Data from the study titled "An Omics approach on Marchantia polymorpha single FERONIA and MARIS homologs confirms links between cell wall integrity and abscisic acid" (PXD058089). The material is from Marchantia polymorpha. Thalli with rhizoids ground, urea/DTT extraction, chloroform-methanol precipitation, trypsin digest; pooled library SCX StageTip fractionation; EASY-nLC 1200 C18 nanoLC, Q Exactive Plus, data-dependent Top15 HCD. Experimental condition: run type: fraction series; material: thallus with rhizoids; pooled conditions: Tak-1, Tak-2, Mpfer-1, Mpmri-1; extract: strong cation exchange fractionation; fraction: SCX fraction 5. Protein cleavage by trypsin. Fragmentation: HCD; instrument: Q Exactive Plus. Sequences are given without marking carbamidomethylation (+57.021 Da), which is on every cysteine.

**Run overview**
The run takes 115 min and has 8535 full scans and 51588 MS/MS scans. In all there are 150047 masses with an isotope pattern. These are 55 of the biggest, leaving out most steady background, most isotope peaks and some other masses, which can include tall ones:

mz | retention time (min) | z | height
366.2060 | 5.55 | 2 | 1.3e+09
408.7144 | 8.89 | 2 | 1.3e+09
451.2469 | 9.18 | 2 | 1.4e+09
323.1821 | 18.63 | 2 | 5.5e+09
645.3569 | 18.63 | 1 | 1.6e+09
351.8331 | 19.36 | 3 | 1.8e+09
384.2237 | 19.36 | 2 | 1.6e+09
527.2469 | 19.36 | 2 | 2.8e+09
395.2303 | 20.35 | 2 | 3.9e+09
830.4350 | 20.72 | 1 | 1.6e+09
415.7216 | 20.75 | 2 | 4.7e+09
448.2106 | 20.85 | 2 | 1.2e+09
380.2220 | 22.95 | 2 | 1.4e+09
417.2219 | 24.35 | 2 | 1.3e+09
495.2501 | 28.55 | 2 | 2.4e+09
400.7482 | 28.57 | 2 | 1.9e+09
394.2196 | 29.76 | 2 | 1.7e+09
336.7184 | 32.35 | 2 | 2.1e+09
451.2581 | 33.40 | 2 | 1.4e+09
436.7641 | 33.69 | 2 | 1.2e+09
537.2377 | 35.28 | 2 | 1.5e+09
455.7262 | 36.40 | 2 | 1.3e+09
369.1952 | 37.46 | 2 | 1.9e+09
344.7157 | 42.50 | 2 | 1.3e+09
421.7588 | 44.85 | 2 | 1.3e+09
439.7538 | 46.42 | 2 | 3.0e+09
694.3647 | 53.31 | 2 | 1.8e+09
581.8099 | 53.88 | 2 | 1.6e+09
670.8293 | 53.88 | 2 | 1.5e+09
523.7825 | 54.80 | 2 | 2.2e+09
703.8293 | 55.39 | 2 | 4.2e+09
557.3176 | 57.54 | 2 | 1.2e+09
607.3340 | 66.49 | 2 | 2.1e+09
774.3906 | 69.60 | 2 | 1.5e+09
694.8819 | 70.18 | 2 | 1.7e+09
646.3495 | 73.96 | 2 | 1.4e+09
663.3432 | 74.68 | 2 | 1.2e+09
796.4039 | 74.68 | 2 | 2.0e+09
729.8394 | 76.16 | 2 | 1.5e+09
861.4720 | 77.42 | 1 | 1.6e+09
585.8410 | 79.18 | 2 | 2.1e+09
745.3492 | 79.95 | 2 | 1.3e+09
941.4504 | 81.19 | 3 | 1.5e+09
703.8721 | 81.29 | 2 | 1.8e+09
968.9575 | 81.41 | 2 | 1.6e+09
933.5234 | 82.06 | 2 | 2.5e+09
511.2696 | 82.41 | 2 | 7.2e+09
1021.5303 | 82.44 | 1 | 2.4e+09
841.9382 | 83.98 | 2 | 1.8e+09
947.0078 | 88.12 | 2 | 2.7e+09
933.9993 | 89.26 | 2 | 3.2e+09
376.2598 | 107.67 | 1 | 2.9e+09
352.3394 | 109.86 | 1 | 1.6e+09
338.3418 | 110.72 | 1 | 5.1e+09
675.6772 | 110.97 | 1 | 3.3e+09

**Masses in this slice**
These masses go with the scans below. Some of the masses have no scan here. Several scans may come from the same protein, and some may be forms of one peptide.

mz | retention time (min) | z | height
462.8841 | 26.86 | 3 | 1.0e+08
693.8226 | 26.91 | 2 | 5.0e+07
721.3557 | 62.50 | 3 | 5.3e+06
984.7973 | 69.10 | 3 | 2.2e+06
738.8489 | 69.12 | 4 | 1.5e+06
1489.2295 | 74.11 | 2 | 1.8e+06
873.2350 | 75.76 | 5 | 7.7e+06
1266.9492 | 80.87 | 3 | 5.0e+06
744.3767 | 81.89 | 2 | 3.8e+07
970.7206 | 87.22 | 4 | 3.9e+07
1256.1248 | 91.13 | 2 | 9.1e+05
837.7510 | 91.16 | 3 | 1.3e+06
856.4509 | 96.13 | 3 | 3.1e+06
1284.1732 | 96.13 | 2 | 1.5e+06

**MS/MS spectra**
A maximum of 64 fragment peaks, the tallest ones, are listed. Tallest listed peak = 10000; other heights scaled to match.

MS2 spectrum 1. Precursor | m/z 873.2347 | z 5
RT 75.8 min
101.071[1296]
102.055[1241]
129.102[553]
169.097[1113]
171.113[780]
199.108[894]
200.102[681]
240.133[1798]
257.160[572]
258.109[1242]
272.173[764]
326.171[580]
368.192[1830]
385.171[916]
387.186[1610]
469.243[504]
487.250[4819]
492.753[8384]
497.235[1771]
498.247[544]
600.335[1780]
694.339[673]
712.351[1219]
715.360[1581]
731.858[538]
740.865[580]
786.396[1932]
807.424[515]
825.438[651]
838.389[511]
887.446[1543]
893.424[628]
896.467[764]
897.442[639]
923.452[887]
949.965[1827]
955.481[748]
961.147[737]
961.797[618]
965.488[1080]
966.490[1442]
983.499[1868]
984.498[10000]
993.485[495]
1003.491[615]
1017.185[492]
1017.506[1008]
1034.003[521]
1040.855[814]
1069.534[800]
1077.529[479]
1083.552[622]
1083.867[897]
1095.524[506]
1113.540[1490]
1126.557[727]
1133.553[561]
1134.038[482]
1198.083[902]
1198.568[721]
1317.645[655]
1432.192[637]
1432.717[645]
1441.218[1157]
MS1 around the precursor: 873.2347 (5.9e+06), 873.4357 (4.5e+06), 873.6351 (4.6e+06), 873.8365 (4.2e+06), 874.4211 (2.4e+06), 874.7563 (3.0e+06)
Ion assignments:
mz,ion
984.498,y9
492.753,y9^2
487.250,y4
786.396,y7
983.499,b9
368.192,int PAAQ
240.133,b2-18
600.335,y5
497.235,int PAAQE
387.186,b3
715.360,y6
887.446,y8
1113.540,y10
966.490,b9-17
101.071,immonium Q
258.109,int EQ
102.055,a1
712.351,b6
1441.218,b26^2
169.097,int PA
965.488,b9-18
385.171,int PTAD
199.108,int PT
923.452,b25^3
1040.855,b29^3
171.113,int PT-28
896.467,b8
961.147,b26^3
1126.557,b31^3
200.102,int AQ
694.339,b6-18
825.438,b7
1432.717,b26-17^2
1432.192,b26-18^2
1083.552,b30^3
326.171,int PEV
740.865,y14^2
129.102,y1-18
731.858,y14-18^2
807.424,b7-18
1095.524,y10-18
469.243,y4-18
993.485,b27^3
1017.185,b28^3
Peptide: EKEPEVIASPPTPAEQHNEKDNVDILPAAQEPTADLPQDK picked at isotope +1
Reliability: highly likely, 85%
Next best: none found
From: Uncharacterized protein (MARPO_0081s0068, A0A2R6WKH0)

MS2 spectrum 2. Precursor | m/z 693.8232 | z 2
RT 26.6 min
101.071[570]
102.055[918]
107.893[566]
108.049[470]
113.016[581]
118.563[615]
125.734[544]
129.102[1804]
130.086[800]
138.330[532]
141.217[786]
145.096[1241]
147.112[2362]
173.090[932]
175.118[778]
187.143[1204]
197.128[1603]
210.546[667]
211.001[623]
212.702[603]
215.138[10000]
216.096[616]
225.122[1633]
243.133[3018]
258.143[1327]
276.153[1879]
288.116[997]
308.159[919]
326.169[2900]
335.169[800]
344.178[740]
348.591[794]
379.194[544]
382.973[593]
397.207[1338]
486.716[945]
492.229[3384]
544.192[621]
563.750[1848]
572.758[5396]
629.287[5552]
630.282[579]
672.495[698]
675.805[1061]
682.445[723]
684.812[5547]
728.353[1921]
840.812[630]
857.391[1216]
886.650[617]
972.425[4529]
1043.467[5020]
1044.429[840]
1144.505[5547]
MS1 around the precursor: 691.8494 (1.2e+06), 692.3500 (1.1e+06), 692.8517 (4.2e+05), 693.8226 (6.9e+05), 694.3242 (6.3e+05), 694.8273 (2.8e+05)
Ion assignments:
mz,ion
215.138,a2
629.287,y5
684.812,precursor-18^2
1144.505,y10
572.758,y10^2
1043.467,y9
972.425,y8
492.229,y4
243.133,b2
326.169,b3-18
147.112,y1
728.353,y6
276.153,y2
563.750,y10-18^2
129.102,y1-18
225.122,b2-18
397.207,b4-18
258.143,y2-18
145.096,int TA-28
857.391,y7
288.116,int TAD
486.716,y8^2
173.090,int TA
102.055,a1
130.086,y1-17
344.178,b3
Peptide: ELTADEVHSEEK
Reliability: almost certain, 99%
Next best: none found
From: Uncharacterized protein (MARPO_0081s0068, A0A2R6WKH0)

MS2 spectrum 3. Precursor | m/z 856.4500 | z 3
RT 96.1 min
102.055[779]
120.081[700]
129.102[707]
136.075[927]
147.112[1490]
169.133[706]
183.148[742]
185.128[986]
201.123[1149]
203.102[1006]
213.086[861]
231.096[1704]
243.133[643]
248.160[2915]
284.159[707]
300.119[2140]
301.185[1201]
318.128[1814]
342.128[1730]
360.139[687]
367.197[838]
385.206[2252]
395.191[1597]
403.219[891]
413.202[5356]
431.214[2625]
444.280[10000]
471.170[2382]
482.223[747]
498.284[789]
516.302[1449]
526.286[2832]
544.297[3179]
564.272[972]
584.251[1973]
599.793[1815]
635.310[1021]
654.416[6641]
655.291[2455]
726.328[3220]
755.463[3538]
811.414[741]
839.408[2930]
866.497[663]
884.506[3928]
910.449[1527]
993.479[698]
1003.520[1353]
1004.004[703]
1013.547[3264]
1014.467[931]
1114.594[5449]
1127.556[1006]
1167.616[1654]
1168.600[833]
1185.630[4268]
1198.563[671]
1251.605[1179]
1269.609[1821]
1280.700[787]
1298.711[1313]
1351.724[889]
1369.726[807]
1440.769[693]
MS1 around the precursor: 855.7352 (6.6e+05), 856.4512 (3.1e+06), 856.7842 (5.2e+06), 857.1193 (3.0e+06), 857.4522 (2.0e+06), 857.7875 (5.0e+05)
Ion assignments:
mz,ion
444.280,y4
654.416,y6
1114.594,y10
413.202,b4-18
1185.630,y11
884.506,y8
755.463,y7
1013.547,y9
544.297,b5
248.160,y2
526.286,b5-18
431.214,b4
655.291,int PEDELA
471.170,int PEDE
385.206,int ELAA
300.119,b3-18
584.251,int PEDEL
1269.609,b12
318.128,b3
342.128,int PED
231.096,b2
1167.616,y11-18
147.112,y1
516.302,a5
1003.520,y19-18^2
1298.711,y12
1251.605,b12-18
201.123,int SL
203.102,a2
185.128,int LA
1014.467,b9
403.219,a4
213.086,b2-18
1168.600,y11-17
1280.700,y12-18
102.055,a1
129.102,y1-18
1004.004,y19-17^2
360.139,int TEE
866.497,y8-18
243.133,int EL
Peptide: ETSLLPEDELAALATEETPLPVTK
Reliability: almost certain, 99%
Next best: none found
From: Uncharacterized protein (MARPO_0081s0068, A0A2R6WKH0)

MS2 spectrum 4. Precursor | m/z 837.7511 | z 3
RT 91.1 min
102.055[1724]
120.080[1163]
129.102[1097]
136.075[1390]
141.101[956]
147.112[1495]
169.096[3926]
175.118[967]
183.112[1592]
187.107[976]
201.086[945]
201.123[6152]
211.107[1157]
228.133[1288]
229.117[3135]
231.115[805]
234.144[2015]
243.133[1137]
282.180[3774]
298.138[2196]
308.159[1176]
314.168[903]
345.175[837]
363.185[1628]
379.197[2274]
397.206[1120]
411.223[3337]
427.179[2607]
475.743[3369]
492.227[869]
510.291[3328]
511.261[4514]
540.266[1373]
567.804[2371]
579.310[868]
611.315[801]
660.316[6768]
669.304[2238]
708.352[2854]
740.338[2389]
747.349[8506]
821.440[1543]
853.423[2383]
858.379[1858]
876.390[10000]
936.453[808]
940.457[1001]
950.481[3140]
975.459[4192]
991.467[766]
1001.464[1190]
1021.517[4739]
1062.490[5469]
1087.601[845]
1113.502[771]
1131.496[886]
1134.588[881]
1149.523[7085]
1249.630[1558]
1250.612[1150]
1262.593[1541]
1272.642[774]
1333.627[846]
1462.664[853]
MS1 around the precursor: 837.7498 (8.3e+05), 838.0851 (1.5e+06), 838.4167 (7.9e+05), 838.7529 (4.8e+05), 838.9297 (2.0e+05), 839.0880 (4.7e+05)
Ion assignments:
mz,ion
876.390,y8
747.349,y7
1149.523,y11
660.316,y6
201.123,a2
1062.490,y10
975.459,y9
169.096,int PA
282.180,int PAL
411.223,int ALPE
510.291,b5
229.117,b2
427.179,int PEAE
379.197,b4-18
669.304,int PEAELE
298.138,int PEA
234.144,y2
858.379,y8-18
102.055,a1
363.185,y3
1249.630,b12
1262.593,y12
147.112,y1
540.266,int PEAEL
1001.464,y19^2
308.159,b3-18
211.107,b2-18
243.133,int EL
397.206,b4
129.102,y1-18
187.107,int SV
141.101,int PA-28
201.086,int EA
314.168,int AEL
492.227,y4
579.310,int PALPEA
1333.627,y13
345.175,y3-18
936.453,b9
Peptide: EVPALPEAELEALSSVESPAEESK
Reliability: almost certain, 99%
Next best: none found
From: Uncharacterized protein (MARPO_0081s0068, A0A2R6WKH0)

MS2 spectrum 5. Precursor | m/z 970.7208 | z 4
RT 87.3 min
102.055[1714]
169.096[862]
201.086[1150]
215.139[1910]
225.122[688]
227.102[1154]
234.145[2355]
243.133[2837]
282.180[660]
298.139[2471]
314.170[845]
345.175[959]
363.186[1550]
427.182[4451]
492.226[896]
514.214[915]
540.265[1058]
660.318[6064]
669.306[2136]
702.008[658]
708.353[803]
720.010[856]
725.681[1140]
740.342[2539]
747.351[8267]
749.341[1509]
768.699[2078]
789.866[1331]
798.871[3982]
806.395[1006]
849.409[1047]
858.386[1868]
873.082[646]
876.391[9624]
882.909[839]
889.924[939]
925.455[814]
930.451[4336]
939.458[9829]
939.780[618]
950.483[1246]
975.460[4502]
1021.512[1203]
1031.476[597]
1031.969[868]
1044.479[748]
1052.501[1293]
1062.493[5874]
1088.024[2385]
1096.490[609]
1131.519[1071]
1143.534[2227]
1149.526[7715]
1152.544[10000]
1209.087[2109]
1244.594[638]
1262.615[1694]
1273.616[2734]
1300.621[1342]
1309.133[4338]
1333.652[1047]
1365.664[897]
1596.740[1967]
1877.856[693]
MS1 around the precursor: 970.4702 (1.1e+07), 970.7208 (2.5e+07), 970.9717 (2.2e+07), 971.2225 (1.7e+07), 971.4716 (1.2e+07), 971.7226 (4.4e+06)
Ion assignments:
mz,ion
1152.544,b21^2
939.458,b17^2
876.391,y8
747.351,y7
1149.526,y11
660.318,y6
1062.493,y10
975.460,y9
427.182,int PEAE
1309.133,b24^2
930.451,b17-18^2
798.871,b14^2
243.133,b2
1273.616,b23^2
740.342,b7-18
298.139,int PEA
1088.024,b20^2
234.145,y2
1143.534,b21-18^2
669.306,int PEAELE
1209.087,b22^2
768.699,b21^3
1596.740,b14
215.139,a2
858.386,y8-18
102.055,a1
1262.615,y12
363.186,y3
749.341,b13^2
1300.621,b24-17^2
789.866,b14-18^2
1052.501,b19^2
227.102,int PE
201.086,int EA
725.681,b20^3
1131.519,y11-18
540.265,int PEAEL
849.409,b23^3
1333.652,y13
806.395,b22^3
345.175,y3-18
514.214,int PAEES
1365.664,b25^2
492.226,y4
169.096,int PA
314.170,int AEL
882.909,b16^2
1044.479,y10-18
225.122,b2-18
282.180,int PAL
702.008,b19^3
873.082,b24^3
1244.594,y12-18
939.780,b26^3
Peptide: ELTADEVHSEEKEVPALPEAELEALSSVESPAEESK picked at isotope +1
Reliability: almost certain, 99%
Next best: none found
From: Uncharacterized protein (MARPO_0081s0068, A0A2R6WKH0)

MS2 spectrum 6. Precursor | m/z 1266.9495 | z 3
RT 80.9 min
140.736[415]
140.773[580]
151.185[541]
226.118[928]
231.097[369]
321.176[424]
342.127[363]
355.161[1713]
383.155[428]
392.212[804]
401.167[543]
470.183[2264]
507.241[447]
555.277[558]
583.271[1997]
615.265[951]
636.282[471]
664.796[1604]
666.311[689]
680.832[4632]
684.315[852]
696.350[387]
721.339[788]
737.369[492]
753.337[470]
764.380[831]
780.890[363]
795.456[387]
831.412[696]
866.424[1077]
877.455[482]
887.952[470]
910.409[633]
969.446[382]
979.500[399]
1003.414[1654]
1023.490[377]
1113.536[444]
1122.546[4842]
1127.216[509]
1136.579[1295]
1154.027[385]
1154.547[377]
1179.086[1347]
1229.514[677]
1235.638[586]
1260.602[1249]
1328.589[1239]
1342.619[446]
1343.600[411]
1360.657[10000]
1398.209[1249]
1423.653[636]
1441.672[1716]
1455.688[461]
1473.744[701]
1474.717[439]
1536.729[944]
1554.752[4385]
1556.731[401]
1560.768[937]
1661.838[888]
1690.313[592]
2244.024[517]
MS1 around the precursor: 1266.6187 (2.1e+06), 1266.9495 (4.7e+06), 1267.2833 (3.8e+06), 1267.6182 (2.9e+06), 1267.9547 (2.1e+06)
Ion assignments:
mz,ion
1360.657,y12
1122.546,y20^2
680.832,y12^2
1554.752,b14
583.271,int PQEDI
1441.672,b13
355.161,int PQE
1003.414,b9
664.796,b12^2
1179.086,y21^2
1260.602,precursor-18^3
1398.209,y25^2
1328.589,b12
615.265,b11^2
1536.729,b14-18
1560.768,y14
226.118,int PQ
1661.838,y15
684.315,int PQEDIT
764.380,y7
392.212,y4
721.339,b13^2
1473.744,y13
831.412,y15^2
1229.514,b11
1423.653,b13-18
1690.313,y30^2
1235.638,y22^2
401.167,b4-18
737.369,y13^2
877.455,y8
636.282,y6
887.952,y16^2
507.241,y5
1113.536,y20-18^2
321.176,y3
1154.027,b21-18^2
1154.547,b21-17^2
231.097,b2
342.127,int PED
780.890,y14^2
Peptide: ETSTPEDKDPEVILPQEDITSIPQEEIKEDASSK picked at isotope +1
Reliability: almost certain, 99%
Next best: none found
From: Uncharacterized protein (MARPO_0081s0068, A0A2R6WKH0)

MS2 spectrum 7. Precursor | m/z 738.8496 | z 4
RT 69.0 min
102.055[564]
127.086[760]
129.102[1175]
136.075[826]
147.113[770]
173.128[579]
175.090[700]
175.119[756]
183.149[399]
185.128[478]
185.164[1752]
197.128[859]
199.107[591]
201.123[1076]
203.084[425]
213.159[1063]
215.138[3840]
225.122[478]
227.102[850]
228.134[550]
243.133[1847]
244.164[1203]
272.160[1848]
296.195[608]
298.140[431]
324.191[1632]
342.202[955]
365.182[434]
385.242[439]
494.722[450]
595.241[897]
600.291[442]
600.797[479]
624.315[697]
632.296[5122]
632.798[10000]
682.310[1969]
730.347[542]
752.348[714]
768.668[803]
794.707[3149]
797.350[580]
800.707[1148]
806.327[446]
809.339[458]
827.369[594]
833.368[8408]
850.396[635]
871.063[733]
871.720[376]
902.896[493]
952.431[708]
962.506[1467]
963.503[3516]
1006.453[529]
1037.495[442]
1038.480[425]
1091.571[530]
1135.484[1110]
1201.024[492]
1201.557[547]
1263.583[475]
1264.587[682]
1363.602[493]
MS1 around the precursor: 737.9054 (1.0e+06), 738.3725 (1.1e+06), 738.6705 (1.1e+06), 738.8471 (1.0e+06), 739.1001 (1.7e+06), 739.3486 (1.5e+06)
Ion assignments:
mz,ion
833.368,y22^3
215.138,a2
682.310,y12^2
243.133,b2
324.191,b3-18
244.164,y2
129.102,y1-18
342.202,b3
595.241,y5
768.668,y20^3
147.113,y1
871.063,y23^3
797.350,y14^2
102.055,a1
1363.602,y12
1201.024,y21^2
225.122,b2-18
809.339,y7
298.140,int PEA
Peptide: EIVLPPHEEESVTEPEAEKDVPSS[+79.9663]PK
Reliability: more likely than not, 65%
Next best: EIVLPPHEEESVTEPEAEKDVPS[+79.9663]SPK [less likely, 20%]
From: Uncharacterized protein (MARPO_0081s0068, A0A2R6WKH0)

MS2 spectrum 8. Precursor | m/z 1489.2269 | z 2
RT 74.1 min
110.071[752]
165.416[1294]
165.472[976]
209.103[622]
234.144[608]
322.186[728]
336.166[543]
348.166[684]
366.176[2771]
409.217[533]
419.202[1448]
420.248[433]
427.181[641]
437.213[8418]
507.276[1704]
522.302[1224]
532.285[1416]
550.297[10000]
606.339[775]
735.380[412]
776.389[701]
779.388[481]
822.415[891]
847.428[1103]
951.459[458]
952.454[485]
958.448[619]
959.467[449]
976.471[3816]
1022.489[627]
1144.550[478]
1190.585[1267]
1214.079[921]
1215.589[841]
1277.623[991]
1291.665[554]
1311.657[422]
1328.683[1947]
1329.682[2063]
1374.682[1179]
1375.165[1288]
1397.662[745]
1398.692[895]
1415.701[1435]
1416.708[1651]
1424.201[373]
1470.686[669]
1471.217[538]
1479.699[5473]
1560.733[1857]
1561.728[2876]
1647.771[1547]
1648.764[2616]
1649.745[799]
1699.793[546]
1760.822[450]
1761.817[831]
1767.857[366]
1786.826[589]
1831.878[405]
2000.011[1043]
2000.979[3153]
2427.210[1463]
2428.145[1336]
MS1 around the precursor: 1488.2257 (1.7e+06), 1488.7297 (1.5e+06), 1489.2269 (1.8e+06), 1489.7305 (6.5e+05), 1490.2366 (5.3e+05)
Ion assignments:
mz,ion
550.297,b5
437.213,b4
1479.699,precursor-17^2
976.471,b9
1561.728,y16 isotope
366.176,b3
1648.764,y17 isotope
1329.682,b13 isotope
1328.683,b13
1560.733,y16
507.276,y5
1416.708,b14 isotope
1647.771,y17
419.202,b4-18
1415.701,b14
532.285,b5-18
1190.585,y12
522.302,a5
847.428,b8
1277.623,y13
822.415,y8
1215.589,b12
1761.817,y18 isotope
606.339,y6
110.071,immonium H
322.186,int HAL
776.389,b7
348.166,b3-18
427.181,int PEAE
1022.489,y10
209.103,int HA
958.448,b9-18
234.144,y2
409.217,a4
952.454,y9 isotope
1144.550,b11
951.459,y9
1760.822,y18
420.248,y4
735.380,y7
1831.878,y19
1767.857,b18-18
Peptide: EVHALPEAEPAAISPGESPAAESEVSSVSK picked at isotope +2
Reliability: almost certain, 99%
Next best: none found
From: Uncharacterized protein (MARPO_0081s0068, A0A2R6WKH0)

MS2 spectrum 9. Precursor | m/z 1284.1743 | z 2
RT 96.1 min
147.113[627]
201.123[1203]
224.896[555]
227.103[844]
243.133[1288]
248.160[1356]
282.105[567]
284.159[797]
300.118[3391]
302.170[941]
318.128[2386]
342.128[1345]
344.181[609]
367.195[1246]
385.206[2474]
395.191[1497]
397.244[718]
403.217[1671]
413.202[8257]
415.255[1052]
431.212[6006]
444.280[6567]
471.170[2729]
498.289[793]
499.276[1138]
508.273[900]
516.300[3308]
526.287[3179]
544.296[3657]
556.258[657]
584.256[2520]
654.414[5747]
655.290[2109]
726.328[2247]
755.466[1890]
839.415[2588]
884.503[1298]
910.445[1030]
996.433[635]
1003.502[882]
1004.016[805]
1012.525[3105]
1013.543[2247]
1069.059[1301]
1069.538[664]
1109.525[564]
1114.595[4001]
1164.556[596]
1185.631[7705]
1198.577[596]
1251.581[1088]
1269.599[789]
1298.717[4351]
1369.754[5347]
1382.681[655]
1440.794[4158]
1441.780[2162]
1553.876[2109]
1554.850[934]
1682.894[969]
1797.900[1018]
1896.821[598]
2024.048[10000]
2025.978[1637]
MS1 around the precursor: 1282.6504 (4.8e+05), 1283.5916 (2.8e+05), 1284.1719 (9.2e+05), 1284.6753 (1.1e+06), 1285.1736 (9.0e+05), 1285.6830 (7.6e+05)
Same neutral mass as scan 3, in a different charge state and at about the same time. Shared peaks include that scan's y4, y6, y7, y8, y9, y10, y11 and y12.
Ion assignments:
mz,ion
2024.048,y19
413.202,b4-18
1185.631,y11
444.280,y4
431.212,b4
654.414,y6
1369.754,y13
1298.717,y12
1440.794,y14
1114.595,y10
544.296,b5
300.118,b3-18
516.300,a5
526.287,b5-18
1012.525,y19^2
471.170,int PEDE
584.256,int PEDEL
385.206,int ELAA
318.128,b3
1013.543,y9
655.290,int PEDELA
1553.876,y15
755.466,y7
403.217,a4
248.160,y2
342.128,int PED
1069.059,y20^2
884.503,y8
243.133,int EL
201.123,int SL
415.255,int TSLL
1682.894,y16
302.170,int TSL
1003.502,y19-18^2
227.103,int PE
1004.016,y19-17^2
284.159,int TSL-18
1269.599,b12
1382.681,b13
996.433,b9-18
147.113,y1
1198.577,b11
1109.525,b10-18
Peptide: ETSLLPEDELAALATEETPLPVTK
Reliability: almost certain, 99%
Next best: none found
From: Uncharacterized protein (MARPO_0081s0068, A0A2R6WKH0)

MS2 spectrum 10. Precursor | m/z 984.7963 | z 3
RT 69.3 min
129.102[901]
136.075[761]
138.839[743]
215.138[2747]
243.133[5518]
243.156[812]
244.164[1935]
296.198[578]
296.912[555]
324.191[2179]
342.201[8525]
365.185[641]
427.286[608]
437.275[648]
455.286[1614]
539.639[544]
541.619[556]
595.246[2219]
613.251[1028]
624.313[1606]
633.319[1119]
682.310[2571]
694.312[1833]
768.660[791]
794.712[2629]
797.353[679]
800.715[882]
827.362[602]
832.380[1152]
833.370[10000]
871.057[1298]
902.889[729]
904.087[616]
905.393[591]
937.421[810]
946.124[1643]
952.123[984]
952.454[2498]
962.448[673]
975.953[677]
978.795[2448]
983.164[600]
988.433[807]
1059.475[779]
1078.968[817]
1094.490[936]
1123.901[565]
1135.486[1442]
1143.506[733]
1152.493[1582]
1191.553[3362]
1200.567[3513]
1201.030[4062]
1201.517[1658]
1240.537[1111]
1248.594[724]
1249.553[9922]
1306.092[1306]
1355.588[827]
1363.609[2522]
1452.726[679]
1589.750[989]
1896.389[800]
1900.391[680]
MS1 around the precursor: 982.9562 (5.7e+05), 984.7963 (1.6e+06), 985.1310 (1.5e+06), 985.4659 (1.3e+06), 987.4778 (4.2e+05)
Ion assignments:
mz,ion
1249.553,y22^2
342.201,b3
243.133,b2
1201.030,y21^2
1200.567,y22-98^2
215.138,a2
682.310,y12^2
1363.609,y12
952.454,precursor-98^3 isotope
978.795,precursor-18^3
595.246,y5
324.191,b3-18
244.164,y2
694.312,y6
455.286,b4
1152.493,y20^2
1306.092,y23^2
871.057,y23^3
633.319,y12-98^2
1240.537,y22-18^2
1589.750,b14
952.123,precursor-98^3
129.102,y1-18
1143.506,y20-18^2
797.353,y14^2
437.275,b4-18
904.087,y24^3
Peptide: EIVLPPHEEESVTEPEAEKDVPSS[+79.9663]PK
Reliability: more likely than not, 70%
Next best: EIVLPPHEEESVTEPEAEKDVPS[+79.9663]SPK [less likely, 20%]
From: Uncharacterized protein (MARPO_0081s0068, A0A2R6WKH0)

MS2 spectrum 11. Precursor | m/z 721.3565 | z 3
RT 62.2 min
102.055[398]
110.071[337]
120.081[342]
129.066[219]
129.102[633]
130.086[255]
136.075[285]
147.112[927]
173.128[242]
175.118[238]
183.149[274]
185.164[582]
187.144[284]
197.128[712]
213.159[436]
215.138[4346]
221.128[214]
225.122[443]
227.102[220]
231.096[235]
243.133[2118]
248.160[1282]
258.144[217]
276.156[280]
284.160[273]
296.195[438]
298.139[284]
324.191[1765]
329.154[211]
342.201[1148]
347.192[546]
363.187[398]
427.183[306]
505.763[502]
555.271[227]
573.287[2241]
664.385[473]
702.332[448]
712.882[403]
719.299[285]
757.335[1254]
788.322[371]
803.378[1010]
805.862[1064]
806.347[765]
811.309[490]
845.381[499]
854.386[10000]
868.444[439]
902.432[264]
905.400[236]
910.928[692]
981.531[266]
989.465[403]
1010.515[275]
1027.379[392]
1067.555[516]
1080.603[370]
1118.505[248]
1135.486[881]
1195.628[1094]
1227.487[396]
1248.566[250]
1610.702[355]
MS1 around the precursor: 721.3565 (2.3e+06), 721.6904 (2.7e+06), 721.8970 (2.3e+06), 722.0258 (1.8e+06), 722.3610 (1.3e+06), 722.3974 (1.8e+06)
Ion assignments:
mz,ion
854.386,y15^2
215.138,a2
573.287,y5
243.133,b2
324.191,b3-18
757.335,y13^2
342.201,b3
805.862,y14^2
803.378,y7
147.112,y1
910.928,y16^2
129.102,y1-18
185.164,int IV-28
347.192,y3
845.381,y15-18^2
702.332,y6
225.122,b2-18
213.159,int IV
102.055,a1
1610.702,y14
110.071,immonium H
427.183,int EPEA
719.299,int PPHEEE
298.139,int PEA
276.156,y2
130.086,y1-17
231.096,int TE
555.271,y5-18
227.102,int EP
258.144,y2-18
Peptide: EIVLPPHEEESVTEPEAEK
Reliability: almost certain, 99%
Next best: none found
From: Uncharacterized protein (MARPO_0081s0068, A0A2R6WKH0)
Likely also present: DGRPVTIELVDTK, 2+, precursor 721.90. Ions: y2 248.160, b3 329.154, y3 363.187, b8 868.444, b9 981.531, b10 1080.603, b11 1195.628

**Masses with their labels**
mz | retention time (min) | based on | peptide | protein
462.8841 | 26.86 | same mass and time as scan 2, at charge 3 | ELTADEVHSEEK | Uncharacterized protein (A0A2R6WKH0)
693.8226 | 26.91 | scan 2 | ELTADEVHSEEK | Uncharacterized protein (A0A2R6WKH0)
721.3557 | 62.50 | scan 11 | EIVLPPHEEESVTEPEAEK | Uncharacterized protein (A0A2R6WKH0)
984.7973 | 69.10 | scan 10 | EIVLPPHEEESVTEPEAEKDVPSS[+79.9663]PK (site uncertain) | Uncharacterized protein (A0A2R6WKH0)
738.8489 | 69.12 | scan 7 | EIVLPPHEEESVTEPEAEKDVPSS[+79.9663]PK (site uncertain) | Uncharacterized protein (A0A2R6WKH0)
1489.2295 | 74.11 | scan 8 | EVHALPEAEPAAISPGESPAAESEVSSVSK picked at isotope +2 | Uncharacterized protein (A0A2R6WKH0)
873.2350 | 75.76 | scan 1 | EKEPEVIASPPTPAEQHNEKDNVDILPAAQEPTADLPQDK picked at isotope +1 | Uncharacterized protein (A0A2R6WKH0)
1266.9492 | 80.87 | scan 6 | ETSTPEDKDPEVILPQEDITSIPQEEIKEDASSK picked at isotope +1 | Uncharacterized protein (A0A2R6WKH0)
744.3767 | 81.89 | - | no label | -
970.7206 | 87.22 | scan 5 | ELTADEVHSEEKEVPALPEAELEALSSVESPAEESK picked at isotope +1 | Uncharacterized protein (A0A2R6WKH0)
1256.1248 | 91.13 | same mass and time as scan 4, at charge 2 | EVPALPEAELEALSSVESPAEESK | Uncharacterized protein (A0A2R6WKH0)
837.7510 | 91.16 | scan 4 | EVPALPEAELEALSSVESPAEESK | Uncharacterized protein (A0A2R6WKH0)
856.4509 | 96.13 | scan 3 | ETSLLPEDELAALATEETPLPVTK | Uncharacterized protein (A0A2R6WKH0)
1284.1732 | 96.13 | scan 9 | ETSLLPEDELAALATEETPLPVTK | Uncharacterized protein (A0A2R6WKH0)

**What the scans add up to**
- Scans 1, 2, 3, 4, 5, 6, 7, 8, 9, 10 and 11: 9 peptides of Uncharacterized protein (MARPO_0081s0068, A0A2R6WKH0). These scans cover residues 2724-2759, 2851-2876, 2880-2937 and 2961-3030 of its 9934 residues.